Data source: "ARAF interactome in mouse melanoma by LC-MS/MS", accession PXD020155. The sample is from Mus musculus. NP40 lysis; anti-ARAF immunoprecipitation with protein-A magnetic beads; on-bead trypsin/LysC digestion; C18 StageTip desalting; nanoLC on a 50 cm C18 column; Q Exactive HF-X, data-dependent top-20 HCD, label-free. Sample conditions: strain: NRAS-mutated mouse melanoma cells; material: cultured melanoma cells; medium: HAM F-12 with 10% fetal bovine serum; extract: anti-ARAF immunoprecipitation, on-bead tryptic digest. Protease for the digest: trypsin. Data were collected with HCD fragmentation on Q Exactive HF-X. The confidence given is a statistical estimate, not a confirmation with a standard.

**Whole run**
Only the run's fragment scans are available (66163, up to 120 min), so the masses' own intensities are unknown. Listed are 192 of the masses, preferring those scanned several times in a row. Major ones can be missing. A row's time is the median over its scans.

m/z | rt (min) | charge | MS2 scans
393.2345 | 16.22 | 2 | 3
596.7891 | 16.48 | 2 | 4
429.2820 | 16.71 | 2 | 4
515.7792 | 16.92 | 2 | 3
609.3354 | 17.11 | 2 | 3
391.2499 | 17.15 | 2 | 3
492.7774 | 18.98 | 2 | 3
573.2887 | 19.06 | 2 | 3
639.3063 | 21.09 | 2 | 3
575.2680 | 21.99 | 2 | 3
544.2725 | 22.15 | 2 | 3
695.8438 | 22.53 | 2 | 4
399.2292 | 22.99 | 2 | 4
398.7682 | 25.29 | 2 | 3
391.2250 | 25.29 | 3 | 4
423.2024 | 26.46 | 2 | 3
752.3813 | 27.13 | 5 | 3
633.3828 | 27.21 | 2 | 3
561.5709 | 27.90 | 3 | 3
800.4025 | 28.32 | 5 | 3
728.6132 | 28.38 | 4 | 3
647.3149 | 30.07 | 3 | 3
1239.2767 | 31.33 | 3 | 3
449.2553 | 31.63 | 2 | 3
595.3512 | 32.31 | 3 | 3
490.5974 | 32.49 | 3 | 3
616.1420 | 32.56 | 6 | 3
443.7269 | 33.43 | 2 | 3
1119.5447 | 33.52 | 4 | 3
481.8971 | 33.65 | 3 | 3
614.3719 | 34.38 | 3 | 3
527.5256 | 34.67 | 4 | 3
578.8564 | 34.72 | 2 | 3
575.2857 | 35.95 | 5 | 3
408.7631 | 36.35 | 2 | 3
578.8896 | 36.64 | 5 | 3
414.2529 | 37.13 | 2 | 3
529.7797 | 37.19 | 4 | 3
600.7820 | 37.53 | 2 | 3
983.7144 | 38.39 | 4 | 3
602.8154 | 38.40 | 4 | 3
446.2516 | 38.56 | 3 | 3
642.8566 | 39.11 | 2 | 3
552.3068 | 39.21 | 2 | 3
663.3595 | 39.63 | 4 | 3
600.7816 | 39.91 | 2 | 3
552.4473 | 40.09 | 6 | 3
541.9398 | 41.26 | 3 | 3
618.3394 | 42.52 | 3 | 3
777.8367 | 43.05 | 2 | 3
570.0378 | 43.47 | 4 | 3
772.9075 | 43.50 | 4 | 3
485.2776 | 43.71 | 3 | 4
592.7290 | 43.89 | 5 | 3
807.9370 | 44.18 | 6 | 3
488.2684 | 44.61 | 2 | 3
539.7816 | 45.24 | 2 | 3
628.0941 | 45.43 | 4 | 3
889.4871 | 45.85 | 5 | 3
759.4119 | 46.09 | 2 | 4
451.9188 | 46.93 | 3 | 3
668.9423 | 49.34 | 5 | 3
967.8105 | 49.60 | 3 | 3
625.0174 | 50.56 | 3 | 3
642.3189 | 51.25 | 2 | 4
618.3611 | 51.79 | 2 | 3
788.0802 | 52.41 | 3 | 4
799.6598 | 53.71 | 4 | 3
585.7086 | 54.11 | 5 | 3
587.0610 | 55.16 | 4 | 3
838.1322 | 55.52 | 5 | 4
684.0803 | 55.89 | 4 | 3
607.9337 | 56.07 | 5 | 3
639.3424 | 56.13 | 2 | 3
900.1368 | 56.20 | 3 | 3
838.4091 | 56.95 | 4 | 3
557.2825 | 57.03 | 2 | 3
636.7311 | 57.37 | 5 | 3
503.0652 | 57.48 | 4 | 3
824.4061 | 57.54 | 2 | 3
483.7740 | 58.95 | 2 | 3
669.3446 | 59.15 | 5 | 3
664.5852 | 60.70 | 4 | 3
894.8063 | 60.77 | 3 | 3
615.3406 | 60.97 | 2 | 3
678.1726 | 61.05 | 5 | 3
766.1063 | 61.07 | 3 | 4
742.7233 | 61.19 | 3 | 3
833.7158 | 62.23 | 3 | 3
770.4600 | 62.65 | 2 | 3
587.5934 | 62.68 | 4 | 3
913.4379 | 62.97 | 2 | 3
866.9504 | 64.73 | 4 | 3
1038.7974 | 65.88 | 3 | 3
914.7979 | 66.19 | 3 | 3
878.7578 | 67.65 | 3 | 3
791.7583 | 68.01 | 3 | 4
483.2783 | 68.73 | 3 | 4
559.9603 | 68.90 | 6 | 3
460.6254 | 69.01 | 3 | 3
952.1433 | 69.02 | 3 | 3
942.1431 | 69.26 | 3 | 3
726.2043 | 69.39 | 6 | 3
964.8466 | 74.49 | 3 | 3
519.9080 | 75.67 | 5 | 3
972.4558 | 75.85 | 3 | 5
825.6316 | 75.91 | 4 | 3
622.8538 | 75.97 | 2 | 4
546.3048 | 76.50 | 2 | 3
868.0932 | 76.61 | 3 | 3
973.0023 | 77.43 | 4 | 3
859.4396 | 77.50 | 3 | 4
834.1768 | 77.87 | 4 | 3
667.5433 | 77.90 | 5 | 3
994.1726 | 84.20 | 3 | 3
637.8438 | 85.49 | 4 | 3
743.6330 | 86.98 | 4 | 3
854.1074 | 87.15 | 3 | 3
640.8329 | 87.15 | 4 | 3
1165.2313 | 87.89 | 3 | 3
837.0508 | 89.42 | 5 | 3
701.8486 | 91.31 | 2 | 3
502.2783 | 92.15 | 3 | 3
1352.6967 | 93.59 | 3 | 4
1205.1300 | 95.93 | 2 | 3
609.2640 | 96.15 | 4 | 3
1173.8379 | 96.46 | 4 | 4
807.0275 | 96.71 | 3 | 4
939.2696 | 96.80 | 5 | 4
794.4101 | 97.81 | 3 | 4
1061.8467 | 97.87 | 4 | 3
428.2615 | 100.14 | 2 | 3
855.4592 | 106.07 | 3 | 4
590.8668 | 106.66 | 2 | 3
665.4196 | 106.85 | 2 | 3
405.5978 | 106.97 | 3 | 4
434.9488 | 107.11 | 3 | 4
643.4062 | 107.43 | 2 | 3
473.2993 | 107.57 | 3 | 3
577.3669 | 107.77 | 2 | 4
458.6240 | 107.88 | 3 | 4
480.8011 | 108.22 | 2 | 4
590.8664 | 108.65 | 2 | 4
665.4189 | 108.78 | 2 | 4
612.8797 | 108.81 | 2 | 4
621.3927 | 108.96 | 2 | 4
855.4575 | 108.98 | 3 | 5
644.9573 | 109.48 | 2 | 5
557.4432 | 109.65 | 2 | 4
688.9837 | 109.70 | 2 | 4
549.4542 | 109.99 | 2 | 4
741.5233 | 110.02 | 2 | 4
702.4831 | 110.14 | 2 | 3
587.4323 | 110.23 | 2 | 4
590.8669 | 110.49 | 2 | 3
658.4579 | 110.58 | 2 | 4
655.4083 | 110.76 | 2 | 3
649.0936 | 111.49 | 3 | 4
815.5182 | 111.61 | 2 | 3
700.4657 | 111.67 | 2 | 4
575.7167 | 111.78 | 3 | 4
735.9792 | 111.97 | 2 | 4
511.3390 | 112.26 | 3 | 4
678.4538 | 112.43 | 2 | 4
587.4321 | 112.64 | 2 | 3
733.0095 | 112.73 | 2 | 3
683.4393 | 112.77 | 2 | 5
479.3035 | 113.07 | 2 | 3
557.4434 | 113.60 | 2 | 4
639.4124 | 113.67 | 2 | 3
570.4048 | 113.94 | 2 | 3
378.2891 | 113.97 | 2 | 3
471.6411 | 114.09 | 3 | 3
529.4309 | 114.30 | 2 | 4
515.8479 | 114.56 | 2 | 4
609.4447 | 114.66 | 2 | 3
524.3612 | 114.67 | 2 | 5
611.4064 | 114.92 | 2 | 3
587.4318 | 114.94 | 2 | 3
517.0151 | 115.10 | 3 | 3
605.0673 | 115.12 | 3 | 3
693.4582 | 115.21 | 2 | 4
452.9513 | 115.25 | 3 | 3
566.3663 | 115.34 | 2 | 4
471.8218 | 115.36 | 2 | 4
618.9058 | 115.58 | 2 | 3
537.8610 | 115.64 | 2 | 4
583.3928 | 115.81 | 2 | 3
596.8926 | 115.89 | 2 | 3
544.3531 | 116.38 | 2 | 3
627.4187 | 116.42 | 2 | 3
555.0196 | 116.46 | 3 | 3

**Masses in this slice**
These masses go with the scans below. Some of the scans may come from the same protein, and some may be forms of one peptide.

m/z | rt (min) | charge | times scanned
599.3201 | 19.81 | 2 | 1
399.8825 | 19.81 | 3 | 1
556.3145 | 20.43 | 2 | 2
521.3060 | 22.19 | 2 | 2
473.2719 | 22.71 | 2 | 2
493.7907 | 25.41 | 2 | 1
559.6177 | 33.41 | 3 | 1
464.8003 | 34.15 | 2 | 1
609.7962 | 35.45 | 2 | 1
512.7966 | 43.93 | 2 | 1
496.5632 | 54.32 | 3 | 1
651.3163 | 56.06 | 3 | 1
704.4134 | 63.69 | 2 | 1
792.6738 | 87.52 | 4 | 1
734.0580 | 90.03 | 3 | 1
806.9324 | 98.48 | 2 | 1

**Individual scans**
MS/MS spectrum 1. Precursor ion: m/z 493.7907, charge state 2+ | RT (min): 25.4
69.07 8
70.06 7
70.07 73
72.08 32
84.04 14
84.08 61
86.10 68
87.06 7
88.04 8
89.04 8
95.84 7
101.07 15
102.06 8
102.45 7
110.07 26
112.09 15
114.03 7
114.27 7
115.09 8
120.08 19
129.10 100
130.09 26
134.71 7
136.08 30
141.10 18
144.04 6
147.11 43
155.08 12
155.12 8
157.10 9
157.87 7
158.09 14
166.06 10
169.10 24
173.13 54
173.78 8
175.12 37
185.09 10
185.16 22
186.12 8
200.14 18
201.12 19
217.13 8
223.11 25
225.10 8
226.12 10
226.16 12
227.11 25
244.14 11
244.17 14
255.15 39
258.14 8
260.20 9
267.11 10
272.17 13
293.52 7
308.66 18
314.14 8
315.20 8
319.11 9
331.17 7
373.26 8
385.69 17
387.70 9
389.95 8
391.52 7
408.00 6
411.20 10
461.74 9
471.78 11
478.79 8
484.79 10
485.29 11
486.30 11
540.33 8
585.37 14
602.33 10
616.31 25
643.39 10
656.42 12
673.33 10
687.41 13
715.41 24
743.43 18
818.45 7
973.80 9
Marked peaks: imm. P = 70.07 | imm. L/I = 86.10 | y2-NH3 = 255.15 | y1 = 175.12 | imm. V = 72.08 | b2-NH3 = 227.11 | b7 = 715.41 | y7 = 743.43 | imm. R-NH3 = 112.09 | y1-NH3 = 158.09 | y5 = 585.37 | y2 = 272.17 | b2 = 244.14 | p-H2O++ 13C = 485.29 | y4 = 486.30 | p-H2O++ = 484.79 | b6 = 602.33 | internal SAV = 258.14 | b3-NH3 = 314.14 | b3 = 331.17
Possible identities: {"SRSAVTLPR": "99%"}
From: MAP7 domain-containing protein 1 (Map7d1, A2AJI0)

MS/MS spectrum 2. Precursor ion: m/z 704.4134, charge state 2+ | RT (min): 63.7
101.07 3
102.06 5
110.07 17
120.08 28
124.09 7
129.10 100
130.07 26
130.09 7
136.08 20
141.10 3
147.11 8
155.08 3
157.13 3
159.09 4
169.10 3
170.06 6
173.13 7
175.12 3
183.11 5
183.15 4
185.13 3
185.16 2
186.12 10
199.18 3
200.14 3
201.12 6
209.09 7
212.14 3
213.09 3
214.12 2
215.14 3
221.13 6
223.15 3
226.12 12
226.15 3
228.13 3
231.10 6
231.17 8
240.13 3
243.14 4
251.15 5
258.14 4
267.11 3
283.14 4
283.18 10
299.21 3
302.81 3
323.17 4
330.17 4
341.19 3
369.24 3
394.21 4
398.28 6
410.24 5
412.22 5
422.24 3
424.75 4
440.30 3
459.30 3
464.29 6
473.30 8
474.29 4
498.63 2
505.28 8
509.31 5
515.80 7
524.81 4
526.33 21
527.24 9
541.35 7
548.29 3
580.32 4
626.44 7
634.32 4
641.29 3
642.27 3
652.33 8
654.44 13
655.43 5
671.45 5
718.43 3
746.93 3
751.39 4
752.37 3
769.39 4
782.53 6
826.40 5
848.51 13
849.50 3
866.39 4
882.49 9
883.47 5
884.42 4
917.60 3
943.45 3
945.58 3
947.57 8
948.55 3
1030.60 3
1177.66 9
Marked peaks: b5 = 526.33 | b8 = 848.51 | y8 = 882.49 | b11 = 1177.66 | y2 = 231.17 | b9 = 947.57 | b10-H2O++ = 515.80 | b4 = 398.28 | b2-NH3 = 183.11 | imm. E = 102.06 | b5-NH3 = 509.31 | b9++ = 474.29 | b10++ = 524.81 | b8++ = 424.75 | b11-H2O++ = 580.32 | b2 = 200.14 | imm. Q = 101.07 | b3 = 299.21 | b10-H2O = 1030.60
Possible identities: {"KAVVQPPQVTEVL": "99%"}
From: MAP7 domain-containing protein 1 (Map7d1, A2AJI0)

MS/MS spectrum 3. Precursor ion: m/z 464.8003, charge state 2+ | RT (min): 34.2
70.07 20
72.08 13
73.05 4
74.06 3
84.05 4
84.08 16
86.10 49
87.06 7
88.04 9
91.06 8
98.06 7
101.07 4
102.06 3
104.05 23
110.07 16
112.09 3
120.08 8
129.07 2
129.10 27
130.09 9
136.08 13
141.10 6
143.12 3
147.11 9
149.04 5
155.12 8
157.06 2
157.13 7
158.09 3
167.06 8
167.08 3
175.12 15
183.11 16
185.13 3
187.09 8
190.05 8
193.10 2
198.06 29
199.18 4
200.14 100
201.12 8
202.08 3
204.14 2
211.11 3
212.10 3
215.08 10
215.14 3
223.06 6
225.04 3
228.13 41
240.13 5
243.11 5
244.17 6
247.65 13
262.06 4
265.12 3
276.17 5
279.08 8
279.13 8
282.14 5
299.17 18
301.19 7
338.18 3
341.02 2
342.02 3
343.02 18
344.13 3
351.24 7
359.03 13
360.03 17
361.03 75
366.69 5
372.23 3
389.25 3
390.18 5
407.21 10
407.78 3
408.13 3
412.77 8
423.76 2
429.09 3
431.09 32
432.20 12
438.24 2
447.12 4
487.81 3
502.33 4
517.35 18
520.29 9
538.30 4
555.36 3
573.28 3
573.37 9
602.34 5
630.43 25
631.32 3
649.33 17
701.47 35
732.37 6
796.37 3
Marked peaks: a2 = 200.14 | imm. L/I = 86.10 | b2 = 228.13 | y6 = 701.47 | y1-H2O = 129.10 | y5 = 630.43 | b3 = 299.17 | y4 = 517.35 | imm. K-NH3 = 84.08 | y1 = 147.11 | y1-NH3 = 130.09 | a1 = 87.06 | y6++ = 351.24 | b3-NH3 = 282.14 | b2-NH3 = 211.11 | imm. R-NH3 = 112.09 | imm. T = 74.06 | y7++ = 407.78
Possible identities: {"NLAITLRK": "98%"}
From: Formin-like protein 3 (Fmnl3, Q6ZPF4) (or a close relative)

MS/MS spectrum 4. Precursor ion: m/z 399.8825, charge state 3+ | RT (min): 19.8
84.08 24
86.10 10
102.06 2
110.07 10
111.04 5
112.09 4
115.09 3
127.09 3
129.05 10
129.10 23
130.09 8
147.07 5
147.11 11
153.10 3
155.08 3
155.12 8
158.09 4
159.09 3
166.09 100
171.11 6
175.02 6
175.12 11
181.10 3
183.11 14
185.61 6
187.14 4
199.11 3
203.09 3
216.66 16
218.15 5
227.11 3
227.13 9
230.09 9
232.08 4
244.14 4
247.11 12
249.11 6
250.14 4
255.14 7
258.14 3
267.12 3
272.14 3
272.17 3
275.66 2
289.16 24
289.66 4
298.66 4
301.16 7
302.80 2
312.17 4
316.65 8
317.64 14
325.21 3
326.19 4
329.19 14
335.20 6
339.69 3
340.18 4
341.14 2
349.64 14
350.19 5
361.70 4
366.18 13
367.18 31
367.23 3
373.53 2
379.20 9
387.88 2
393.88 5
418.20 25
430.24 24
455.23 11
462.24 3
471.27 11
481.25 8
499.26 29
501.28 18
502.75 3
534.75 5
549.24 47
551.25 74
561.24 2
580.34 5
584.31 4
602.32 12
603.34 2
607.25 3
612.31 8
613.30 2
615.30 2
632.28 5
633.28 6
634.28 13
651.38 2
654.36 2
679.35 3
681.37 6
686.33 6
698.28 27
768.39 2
Marked peaks: b5 = 499.26 | y4 = 430.24 | y5 = 501.28 | y3 = 329.19 | y6 = 602.32 | a5 = 471.27 | y1 = 175.12 | b5-H2O = 481.25 | b3 = 301.16 | y2-NH3 = 255.14 | y7-H2O = 681.37 | y7++ = 350.19 | p-H2O+++ = 393.88 | y1-NH3 = 158.09 | b2 = 244.14 | b6-H2O++ = 289.66 | y3-NH3 = 312.17 | b5++ = 250.14 | y6-H2O = 584.31 | b6++ = 298.66 | imm. R-NH3 = 112.09 | b7-H2O++ = 340.18 | b7-H2O = 679.35 | y2 = 272.17 | b2-NH3 = 227.11 | b8 = 768.39
Possible identities: {"SRGPTPTATGPR": "99%"}
From: MAP7 domain-containing protein 1 (Map7d1, A2AJI0)

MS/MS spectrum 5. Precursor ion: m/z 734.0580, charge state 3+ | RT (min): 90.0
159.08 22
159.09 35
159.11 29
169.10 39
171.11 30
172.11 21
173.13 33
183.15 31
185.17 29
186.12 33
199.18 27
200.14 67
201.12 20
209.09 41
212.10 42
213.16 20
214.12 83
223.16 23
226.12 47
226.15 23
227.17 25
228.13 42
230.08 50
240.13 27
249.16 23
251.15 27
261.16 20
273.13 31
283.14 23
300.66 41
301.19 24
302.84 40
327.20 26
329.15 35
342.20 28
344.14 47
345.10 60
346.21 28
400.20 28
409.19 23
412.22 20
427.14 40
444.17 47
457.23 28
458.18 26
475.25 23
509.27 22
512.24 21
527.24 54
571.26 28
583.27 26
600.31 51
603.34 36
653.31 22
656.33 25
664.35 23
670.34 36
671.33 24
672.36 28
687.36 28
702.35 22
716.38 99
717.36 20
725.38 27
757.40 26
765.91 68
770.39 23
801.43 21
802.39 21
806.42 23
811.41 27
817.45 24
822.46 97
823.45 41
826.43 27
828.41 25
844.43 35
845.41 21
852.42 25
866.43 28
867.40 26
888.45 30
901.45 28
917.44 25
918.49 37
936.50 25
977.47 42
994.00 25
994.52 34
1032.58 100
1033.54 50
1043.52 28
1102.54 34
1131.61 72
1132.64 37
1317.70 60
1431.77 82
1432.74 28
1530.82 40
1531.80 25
Marked peaks: y9 = 1032.58 | y12++ = 716.38 | y14++ = 822.46 | b2 = 214.12 | y12 = 1431.77 | y13++ = 765.91 | internal NDD = 345.10 | y11 = 1317.70 | b4 = 444.17 | internal DDI = 344.14 | y13 = 1530.82 | b4-NH3 = 427.14 | b6 = 670.34 | y5 = 603.34 | imm. W = 159.09 | b3 = 329.15 | a2 = 186.12 | internal DII = 342.20 | y3 = 346.21 | internal VNW = 400.20 | internal DDII = 457.23 | b8-NH3 = 866.43 | y13-NH3++ = 757.40 | internal IVN = 327.20 | y16++ = 936.50 | y4 = 475.25 | b6-NH3 = 653.31
Possible identities: {"VNDDIIVNWVNTTLKEAQK": "99%"}
From: Plastin-2 (Lcp1, Q61233)

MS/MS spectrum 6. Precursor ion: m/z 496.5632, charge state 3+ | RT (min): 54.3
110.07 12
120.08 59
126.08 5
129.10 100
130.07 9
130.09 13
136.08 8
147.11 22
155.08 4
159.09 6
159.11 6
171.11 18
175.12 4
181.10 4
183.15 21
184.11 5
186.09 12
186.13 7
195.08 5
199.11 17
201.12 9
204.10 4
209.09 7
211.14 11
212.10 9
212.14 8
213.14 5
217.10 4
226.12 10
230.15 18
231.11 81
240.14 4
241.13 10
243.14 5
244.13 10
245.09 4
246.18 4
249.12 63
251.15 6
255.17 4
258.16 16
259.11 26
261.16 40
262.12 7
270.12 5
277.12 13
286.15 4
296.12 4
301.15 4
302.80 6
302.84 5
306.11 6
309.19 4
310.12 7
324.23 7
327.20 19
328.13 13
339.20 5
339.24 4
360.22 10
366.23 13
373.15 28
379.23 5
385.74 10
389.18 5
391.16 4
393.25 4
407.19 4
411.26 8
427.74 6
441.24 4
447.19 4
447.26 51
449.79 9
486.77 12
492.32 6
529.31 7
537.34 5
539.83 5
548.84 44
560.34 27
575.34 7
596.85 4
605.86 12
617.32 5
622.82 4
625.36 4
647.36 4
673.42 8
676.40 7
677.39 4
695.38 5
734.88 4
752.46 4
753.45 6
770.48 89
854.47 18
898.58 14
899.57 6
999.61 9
Marked peaks: no assignments
Possible identities: no reliable match
Part of the spectrum fits: EFNPTKPLLSVNK/3 at m/z 496.28, with y1 = 147.11 | y2 = 261.16 | b2 = 277.12 | y3 = 360.22 | b3 = 391.16 | y4 = 447.26 | y5 = 560.34 | y6 = 673.42 | y7 = 770.48 | y8 = 898.58

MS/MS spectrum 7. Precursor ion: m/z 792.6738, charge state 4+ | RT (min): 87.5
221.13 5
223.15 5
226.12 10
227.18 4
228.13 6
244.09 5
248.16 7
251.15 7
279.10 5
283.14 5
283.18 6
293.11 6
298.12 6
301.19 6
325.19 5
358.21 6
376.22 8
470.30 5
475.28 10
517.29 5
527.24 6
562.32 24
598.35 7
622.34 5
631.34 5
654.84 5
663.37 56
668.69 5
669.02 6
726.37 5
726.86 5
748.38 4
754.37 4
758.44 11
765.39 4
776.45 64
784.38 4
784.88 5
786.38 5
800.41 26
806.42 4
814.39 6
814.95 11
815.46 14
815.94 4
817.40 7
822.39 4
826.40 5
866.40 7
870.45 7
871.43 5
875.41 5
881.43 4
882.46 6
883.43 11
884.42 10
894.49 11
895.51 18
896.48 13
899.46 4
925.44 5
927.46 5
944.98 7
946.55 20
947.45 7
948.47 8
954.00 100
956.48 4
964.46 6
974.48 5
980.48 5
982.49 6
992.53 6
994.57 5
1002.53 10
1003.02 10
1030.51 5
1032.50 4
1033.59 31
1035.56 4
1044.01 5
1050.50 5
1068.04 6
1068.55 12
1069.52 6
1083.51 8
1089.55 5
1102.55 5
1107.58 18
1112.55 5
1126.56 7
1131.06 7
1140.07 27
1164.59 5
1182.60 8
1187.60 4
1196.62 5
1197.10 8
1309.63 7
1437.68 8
Marked peaks: b17++ = 954.00 | y7 = 776.45 | y6 = 663.37 | y10 = 1033.59 | b21++ = 1140.07 | b8 = 800.41 | y5 = 562.32 | y9 = 946.55 | b15++ 13C = 815.46 | b16++ = 896.48 | b19++ 13C = 1068.55 | b15++ = 814.95 | y7-H2O = 758.44 | b18++ = 1002.53 | y4 = 475.28 | b2-H2O = 226.12 | y3 = 376.22 | b21-H2O++ = 1131.06 | b17-H2O++ = 944.98 | y2 = 248.16 | b6 = 598.35 | b19++ = 1068.04 | y3-H2O = 358.21 | internal VQ = 228.13 | b18+++ = 668.69 | b4 = 470.30 | b22++ = 1196.62 | y12++ = 631.34 | b20-H2O++ = 1102.55 | y12-H2O++ = 622.34 | y10++ = 517.29 | internal YD = 279.10 | b22-H2O++ = 1187.60 | internal IL = 227.18
Possible identities: {"KDILGASDPYVRVTLYDPMSGILTSVQTK": "99%"}
From: E3 ubiquitin-protein ligase NEDD4 (Nedd4, P46935)

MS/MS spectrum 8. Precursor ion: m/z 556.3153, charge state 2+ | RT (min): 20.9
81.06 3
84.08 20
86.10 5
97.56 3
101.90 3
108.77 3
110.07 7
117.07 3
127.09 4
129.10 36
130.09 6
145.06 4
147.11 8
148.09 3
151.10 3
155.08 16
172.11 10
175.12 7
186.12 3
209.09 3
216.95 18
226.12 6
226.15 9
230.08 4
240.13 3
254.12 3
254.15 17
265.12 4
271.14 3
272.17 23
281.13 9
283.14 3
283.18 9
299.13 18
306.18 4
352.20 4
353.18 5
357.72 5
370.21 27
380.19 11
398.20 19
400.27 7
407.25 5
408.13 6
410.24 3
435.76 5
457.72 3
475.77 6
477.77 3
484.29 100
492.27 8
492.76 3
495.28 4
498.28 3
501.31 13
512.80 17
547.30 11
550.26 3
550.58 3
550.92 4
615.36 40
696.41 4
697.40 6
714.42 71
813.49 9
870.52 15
Marked peaks: y9++ = 484.29 | y6 = 714.42 | y5 = 615.36 | a5 = 370.21 | y2 = 272.17 | imm. K-NH3 = 84.08 | b5 = 398.20 | b4 = 299.13 | y10++ = 512.80 | internal PGV = 254.15 | internal GP = 155.08 | y8 = 870.52 | y4 = 501.31 | p-H2O++ = 547.30 | b5-H2O = 380.19 | b4-H2O = 281.13 | y7 = 813.49 | internal KP = 226.15 | y3 = 400.27 | y1 = 175.12 | y9-NH3++ = 475.77 | y6-NH3 = 697.40 | y6++ = 357.72 | y7++ = 407.25 | y8++ = 435.76 | internal GP-CO = 127.09 | y6-H2O = 696.41 | b2 = 145.06 | a4 = 271.14 | a2 = 117.07
Possible identities: {"SGPGVVNTKPR": "99%"}
From: Microtubule-associated protein 1S (Map1s, Q8C052)

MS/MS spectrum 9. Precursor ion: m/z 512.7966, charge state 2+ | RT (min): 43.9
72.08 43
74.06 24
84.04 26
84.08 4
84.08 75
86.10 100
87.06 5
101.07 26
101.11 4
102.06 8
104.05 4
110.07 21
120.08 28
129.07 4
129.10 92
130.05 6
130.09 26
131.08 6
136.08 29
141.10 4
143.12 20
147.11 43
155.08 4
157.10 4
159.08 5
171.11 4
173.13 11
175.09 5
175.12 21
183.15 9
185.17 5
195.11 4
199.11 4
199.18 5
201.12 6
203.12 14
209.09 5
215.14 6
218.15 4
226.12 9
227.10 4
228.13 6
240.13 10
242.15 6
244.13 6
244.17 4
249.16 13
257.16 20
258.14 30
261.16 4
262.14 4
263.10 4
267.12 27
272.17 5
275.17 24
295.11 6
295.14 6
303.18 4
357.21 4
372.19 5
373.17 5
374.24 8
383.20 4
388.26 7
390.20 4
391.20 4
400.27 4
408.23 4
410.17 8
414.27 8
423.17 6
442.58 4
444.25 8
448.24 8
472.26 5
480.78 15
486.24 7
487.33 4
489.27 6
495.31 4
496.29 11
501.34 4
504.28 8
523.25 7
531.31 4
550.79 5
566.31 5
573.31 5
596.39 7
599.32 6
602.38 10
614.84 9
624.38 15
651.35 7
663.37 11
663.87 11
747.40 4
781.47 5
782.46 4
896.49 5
Marked peaks: imm. L/I = 86.10 | y1-H2O = 129.10 | imm. K-NH3 = 84.08 | y1 = 147.11 | imm. V = 72.08 | y2-NH3 = 258.14 | imm. F = 120.08 | imm. Q-NH3 = 84.04 | y1-NH3 = 130.09 | imm. Q = 101.07 | y2 = 275.17 | y2-H2O = 257.16 | b2-H2O = 226.12 | p-NH3++ = 504.28 | internal DFF = 410.17 | y3 = 374.24 | internal DFFL = 523.25 | b5 = 651.35 | b2 = 244.13 | y7 = 896.49 | y3-NH3 = 357.21 | a1 = 101.11 | b3 = 391.20 | internal FFL = 408.23 | y4++ = 244.17 | b2-NH3 = 227.10 | y4 = 487.33
Possible identities: {"KDFFLVQK": "99%"}
From: Mitotic deacetylase associated SANT domain protein (Mideas, E9Q2I4)

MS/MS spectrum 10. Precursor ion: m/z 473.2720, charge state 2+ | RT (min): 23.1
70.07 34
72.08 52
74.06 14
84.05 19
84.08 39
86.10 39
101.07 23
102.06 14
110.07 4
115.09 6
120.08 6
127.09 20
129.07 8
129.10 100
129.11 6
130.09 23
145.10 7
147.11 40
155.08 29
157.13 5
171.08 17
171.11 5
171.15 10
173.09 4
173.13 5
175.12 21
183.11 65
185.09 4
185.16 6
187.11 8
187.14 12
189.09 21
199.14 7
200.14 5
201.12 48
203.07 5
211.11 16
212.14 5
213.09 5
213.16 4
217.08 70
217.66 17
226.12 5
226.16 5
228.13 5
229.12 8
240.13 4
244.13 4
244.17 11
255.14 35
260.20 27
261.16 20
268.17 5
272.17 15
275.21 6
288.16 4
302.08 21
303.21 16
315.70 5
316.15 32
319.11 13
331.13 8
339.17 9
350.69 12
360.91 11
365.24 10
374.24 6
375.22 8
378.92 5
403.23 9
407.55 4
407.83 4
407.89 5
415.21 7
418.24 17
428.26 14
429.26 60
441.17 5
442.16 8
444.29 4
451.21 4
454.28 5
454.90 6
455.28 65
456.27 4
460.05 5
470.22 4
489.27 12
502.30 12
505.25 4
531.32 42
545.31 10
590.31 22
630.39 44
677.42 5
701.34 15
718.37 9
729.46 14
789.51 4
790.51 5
Marked peaks: y1-H2O = 129.10 | b2 = 217.08 | imm. V = 72.08 | y5 = 630.39 | y4 = 531.32 | y1 = 147.11 | imm. L/I = 86.10 | imm. K-NH3 = 84.08 | b3 = 316.15 | y1-NH3 = 130.09 | a2 = 189.09 | y3 = 418.24 | y2 = 303.21 | a1 = 74.06 | y6 = 729.46 | y6++ = 365.24 | b4 = 415.21 | imm. R = 129.11 | y5++ = 315.70 | a3 = 288.16
Possible identities: {"TDVVIDRK": "99%"}
From: Normal mucosa of esophagus-specific gene 1 protein (Nmes1, Q810Q5)
Looks chimeric with: EVQTNDLK/2 at m/z 473.75, with b2 = 229.12 | y2 = 260.20 | y3 = 375.22 | y4 = 489.27 | y5 = 590.31 | y6 = 718.37

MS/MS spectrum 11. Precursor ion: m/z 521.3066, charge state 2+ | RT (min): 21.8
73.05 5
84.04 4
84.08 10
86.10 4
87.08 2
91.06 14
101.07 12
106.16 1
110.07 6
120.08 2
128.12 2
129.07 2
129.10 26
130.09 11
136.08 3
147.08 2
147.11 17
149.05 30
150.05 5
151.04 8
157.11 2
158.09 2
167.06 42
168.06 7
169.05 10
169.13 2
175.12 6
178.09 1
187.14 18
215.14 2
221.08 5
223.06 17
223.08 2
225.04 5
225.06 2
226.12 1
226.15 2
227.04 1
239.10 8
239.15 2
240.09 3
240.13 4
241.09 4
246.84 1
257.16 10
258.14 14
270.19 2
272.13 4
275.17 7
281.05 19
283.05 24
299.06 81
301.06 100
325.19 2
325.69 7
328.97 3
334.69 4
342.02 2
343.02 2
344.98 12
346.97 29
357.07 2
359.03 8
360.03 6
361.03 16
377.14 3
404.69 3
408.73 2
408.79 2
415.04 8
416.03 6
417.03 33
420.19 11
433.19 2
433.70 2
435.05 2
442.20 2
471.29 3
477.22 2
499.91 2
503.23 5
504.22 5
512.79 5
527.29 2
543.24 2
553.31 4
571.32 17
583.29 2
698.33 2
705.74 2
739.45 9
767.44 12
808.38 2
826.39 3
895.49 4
Marked peaks: y1-H2O = 129.10 | y1 = 147.11 | b5 = 571.32 | y2-NH3 = 258.14 | imm. Q = 101.07 | b7 = 767.44 | y1-NH3 = 130.09 | imm. K-NH3 = 84.08 | y2-H2O = 257.16 | a7 = 739.45 | b6-H2O++ = 325.69 | y2 = 275.17 | p-NH3++ = 512.79 | imm. L/I = 86.10 | b8 = 895.49 | imm. E-H2O = 84.04 | b6++ = 334.69 | b5-H2O = 553.31 | y4 = 471.29 | b2 = 270.19
Possible identities: {"RLEATPVQK": "90%"}
From: MAP7 domain-containing protein 1 (Map7d1, A2AJI0)

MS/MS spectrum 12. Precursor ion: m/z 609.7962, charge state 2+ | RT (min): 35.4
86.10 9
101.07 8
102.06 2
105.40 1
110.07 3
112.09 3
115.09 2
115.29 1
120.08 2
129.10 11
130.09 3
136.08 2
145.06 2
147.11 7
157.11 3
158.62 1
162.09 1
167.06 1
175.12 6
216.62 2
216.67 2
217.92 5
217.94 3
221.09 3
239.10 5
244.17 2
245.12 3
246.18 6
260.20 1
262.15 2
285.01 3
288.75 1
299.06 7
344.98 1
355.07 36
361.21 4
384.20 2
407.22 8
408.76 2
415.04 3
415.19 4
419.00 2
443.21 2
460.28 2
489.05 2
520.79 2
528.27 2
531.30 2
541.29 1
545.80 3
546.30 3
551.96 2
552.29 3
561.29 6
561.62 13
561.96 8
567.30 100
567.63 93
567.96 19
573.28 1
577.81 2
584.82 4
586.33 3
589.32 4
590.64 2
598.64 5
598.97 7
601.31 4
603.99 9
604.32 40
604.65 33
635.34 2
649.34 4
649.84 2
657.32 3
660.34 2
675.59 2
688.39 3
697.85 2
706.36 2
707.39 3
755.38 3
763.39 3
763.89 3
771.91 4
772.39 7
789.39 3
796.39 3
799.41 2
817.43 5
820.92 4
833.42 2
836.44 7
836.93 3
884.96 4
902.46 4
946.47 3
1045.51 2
Marked peaks: y1-H2O = 129.10 | imm. Q = 101.07 | y1 = 147.11 | y2 = 246.18 | y7 = 817.43 | y5 = 589.32 | y3 = 361.21 | y6 = 688.39 | y1-NH3 = 130.09 | y8 = 946.47 | a3 = 245.12 | imm. E = 102.06 | b2 = 145.06 | y7-H2O = 799.41 | y4 = 460.28
Possible identities: {"SGQEEVEVDVK": "90%"}
From: Mitotic deacetylase associated SANT domain protein (Mideas, E9Q2I4)

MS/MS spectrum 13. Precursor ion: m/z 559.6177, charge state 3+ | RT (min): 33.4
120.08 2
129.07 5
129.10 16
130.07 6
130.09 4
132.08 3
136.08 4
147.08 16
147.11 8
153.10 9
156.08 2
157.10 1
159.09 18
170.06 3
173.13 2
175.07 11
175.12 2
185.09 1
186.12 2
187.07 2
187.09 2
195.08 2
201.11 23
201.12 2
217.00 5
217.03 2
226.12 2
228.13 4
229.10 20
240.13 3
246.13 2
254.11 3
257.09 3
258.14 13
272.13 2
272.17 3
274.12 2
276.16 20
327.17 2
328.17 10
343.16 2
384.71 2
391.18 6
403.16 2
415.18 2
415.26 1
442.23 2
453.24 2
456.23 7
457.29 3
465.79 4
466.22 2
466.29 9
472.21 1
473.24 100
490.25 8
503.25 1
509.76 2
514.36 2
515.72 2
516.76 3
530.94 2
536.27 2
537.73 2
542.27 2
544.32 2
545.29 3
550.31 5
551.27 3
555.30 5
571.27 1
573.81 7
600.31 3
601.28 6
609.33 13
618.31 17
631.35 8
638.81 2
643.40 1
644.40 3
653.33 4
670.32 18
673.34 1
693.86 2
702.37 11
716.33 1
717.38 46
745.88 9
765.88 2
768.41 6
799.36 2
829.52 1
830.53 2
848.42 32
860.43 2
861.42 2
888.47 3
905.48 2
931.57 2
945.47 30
Marked peaks: imm. W = 159.09 | y1-H2O = 129.10 | y12++ = 609.33 | y13++ = 702.37 | y14++ = 745.88 | y6 = 631.35 | y1 = 147.11 | y11++ = 573.81 | y7 = 768.41 | y1-NH3 = 130.09 | y4 = 457.29 | y10++ = 545.29 | y8++ = 453.24 | a2 = 246.13 | b2 = 274.12 | y7++ = 384.71 | y8 = 905.48 | b14++ = 765.88 | y5 = 544.32 | y13-NH3++ = 693.86
Possible identities: {"WSWAGALHHSSPGRK": "99%"}
From: MAP7 domain-containing protein 1 (Map7d1, A2AJI0)
Looks chimeric with: SSPMVQVDEK/2 at m/z 560.27, with b2 = 175.07 | b3 = 272.13 | y2 = 276.16 | y3 = 391.18 | b4 = 403.16 | y4 = 490.25 | y5 = 618.31 | y6 = 717.38 | y7 = 848.42 | y8 = 945.47

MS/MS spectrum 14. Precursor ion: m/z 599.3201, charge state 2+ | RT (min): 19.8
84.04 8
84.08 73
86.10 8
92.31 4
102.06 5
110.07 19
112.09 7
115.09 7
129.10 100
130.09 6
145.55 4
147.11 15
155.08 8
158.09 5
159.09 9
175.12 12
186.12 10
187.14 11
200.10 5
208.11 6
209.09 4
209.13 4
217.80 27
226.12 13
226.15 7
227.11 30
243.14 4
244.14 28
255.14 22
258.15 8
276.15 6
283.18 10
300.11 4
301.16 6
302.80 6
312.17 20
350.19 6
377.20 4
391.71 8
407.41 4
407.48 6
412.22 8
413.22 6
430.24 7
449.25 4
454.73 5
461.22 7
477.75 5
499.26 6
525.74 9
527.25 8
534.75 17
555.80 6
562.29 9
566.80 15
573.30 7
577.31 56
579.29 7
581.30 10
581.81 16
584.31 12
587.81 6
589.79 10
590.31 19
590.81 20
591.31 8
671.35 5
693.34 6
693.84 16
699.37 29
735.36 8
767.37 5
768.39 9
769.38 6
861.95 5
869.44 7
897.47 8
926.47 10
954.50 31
The same neutral mass as scan 4, at another charge and at about the same time. Recurring here: scan 4's b2, b3, b5, b8, y1, y4 and y7++.
Marked peaks: y10 = 954.50 | b2-NH3 = 227.11 | y7 = 699.37 | b2 = 244.14 | y2-NH3 = 255.14 | p-NH3++ = 590.81 | y3-NH3 = 312.17 | p-H2O++ = 590.31 | y1 = 175.12 | y6-H2O = 584.31 | b10 = 926.47 | b8 = 768.39 | y9 = 897.47 | y8-H2O++ = 391.71 | y4 = 430.24 | imm. R-NH3 = 112.09 | b9 = 869.44 | b6-NH3 = 579.29 | y4-NH3 = 413.22 | b5 = 499.26 | y7++ = 350.19 | y11++ = 555.80 | b3 = 301.16 | y1-NH3 = 158.09 | y10++ = 477.75 | b10-H2O++ = 454.73 | y9++ = 449.25
Possible identities: {"SRGPTPTATGPR": "99%"}
From: MAP7 domain-containing protein 1 (Map7d1, A2AJI0)

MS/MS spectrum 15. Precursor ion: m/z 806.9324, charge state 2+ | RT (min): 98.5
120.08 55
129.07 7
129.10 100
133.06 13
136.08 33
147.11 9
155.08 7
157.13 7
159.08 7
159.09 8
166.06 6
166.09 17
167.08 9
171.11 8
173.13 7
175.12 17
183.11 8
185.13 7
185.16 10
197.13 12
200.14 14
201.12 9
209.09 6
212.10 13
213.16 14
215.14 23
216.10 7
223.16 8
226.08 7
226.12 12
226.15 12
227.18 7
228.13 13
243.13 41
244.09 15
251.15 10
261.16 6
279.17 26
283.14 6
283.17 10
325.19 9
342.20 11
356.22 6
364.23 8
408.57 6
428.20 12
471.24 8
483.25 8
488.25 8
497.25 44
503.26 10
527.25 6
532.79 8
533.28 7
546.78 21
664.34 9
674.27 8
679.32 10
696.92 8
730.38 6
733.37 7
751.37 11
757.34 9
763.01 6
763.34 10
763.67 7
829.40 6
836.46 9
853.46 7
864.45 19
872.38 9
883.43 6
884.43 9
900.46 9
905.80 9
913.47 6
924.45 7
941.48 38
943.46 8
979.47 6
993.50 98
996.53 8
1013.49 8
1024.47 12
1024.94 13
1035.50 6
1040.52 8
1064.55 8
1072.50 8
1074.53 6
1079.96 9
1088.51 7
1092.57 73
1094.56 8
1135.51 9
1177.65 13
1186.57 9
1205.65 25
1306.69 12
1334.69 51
Marked peaks: b9 = 993.50 | b10 = 1092.57 | imm. F = 120.08 | b12 = 1334.69 | b9++ = 497.25 | imm. Y = 136.08 | y2 = 279.17 | b11 = 1205.65 | b10++ = 546.78 | b8 = 864.45 | y1 = 166.09 | a11 = 1177.65 | a12 = 1306.69 | b7 = 751.37 | internal IEV = 342.20 | b6 = 664.34 | a8 = 836.46 | b9-H2O++ = 488.25 | internal EVLE = 471.24 | b7-H2O = 733.37 | internal LEL = 356.22 | y2-H2O = 261.16
Possible identities: {"SSRGLYSIEVLELF": "99%"}
From: Nucleolar protein 11 (Nol11, Q8BJW5)

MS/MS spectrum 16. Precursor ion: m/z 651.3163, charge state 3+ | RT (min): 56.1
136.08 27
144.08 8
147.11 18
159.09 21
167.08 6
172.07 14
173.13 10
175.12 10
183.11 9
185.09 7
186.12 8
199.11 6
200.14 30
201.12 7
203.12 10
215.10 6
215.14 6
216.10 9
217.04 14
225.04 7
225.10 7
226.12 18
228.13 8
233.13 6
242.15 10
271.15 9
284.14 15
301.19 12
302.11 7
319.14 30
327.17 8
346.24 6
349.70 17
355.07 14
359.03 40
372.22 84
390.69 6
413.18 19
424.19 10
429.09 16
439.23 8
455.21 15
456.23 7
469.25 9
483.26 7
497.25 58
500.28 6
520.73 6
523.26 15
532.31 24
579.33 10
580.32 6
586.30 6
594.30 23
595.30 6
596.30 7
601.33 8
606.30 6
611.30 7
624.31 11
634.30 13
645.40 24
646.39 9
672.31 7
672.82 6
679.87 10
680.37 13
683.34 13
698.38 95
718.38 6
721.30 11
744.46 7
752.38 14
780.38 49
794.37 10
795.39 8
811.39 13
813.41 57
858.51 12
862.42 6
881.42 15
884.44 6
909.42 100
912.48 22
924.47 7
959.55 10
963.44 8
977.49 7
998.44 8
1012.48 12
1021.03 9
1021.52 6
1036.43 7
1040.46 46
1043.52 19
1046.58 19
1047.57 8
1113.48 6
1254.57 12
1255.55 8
Marked peaks: b7 = 909.42 | y6 = 698.38 | y3 = 372.22 | b4 = 497.25 | y7 = 813.41 | b6 = 780.38 | b8 = 1040.46 | b5 = 594.30 | y8 = 912.48 | imm. W = 159.09 | internal EPW = 413.18 | y9 = 1043.52 | y1 = 147.11 | internal QP = 226.12 | y6++ = 349.70 | internal PW = 284.14 | b7++ = 455.21 | a6 = 752.38 | y6-H2O = 680.37 | b10 = 1254.57 | b2 = 271.15 | a4 = 469.25 | internal PTQ = 327.17 | y5 = 601.33 | y4-NH3 = 483.26 | b6++ = 390.69 | b8++ = 520.73 | y4 = 500.28 | internal VD = 215.10 | internal PT = 199.11
Possible identities: {"RNPEPWEMVDPTQPQK": "99%"}
From: Normal mucosa of esophagus-specific gene 1 protein (Nmes1, Q810Q5)

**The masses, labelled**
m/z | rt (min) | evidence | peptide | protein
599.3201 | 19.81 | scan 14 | SRGPTPTATGPR | Map7d1
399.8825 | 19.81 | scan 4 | SRGPTPTATGPR | Map7d1
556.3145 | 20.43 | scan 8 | SGPGVVNTKPR | Map1s
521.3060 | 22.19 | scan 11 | RLEATPVQK | Map7d1
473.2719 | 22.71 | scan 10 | TDVVIDRK | Nmes1
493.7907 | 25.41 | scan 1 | SRSAVTLPR | Map7d1
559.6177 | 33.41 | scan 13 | WSWAGALHHSSPGRK | Map7d1
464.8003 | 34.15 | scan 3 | NLAITLRK | Fmnl3 (or a close relative)
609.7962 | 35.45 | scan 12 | SGQEEVEVDVK | Mideas
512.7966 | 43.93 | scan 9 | KDFFLVQK | Mideas
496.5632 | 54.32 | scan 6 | no label | -
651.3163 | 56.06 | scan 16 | RNPEPWEMVDPTQPQK | Nmes1
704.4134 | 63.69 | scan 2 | KAVVQPPQVTEVL | Map7d1
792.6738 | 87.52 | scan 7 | KDILGASDPYVRVTLYDPMSGILTSVQTK | Nedd4
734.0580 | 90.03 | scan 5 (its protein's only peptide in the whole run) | VNDDIIVNWVNTTLKEAQK | Lcp1 (rests on one peptide)
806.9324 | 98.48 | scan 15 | SSRGLYSIEVLELF | Nol11

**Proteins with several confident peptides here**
- Scans 1, 2, 4, 11, 13 and 14: 5 peptides of MAP7 domain-containing protein 1 (Map7d1, A2AJI0). These scans cover residues 95-106, 233-247, 313-321, 408-416 and 834-846 of its 846 residues.
- Scans 9 and 12: 2 peptides of Mitotic deacetylase associated SANT domain protein (Mideas, E9Q2I4). These scans cover residues 842-849 and 890-900 of its 1089 residues.
- Scans 10 and 16: 2 peptides of Normal mucosa of esophagus-specific gene 1 protein (Nmes1, Q810Q5). These scans cover residues 38-61 of its 83 residues.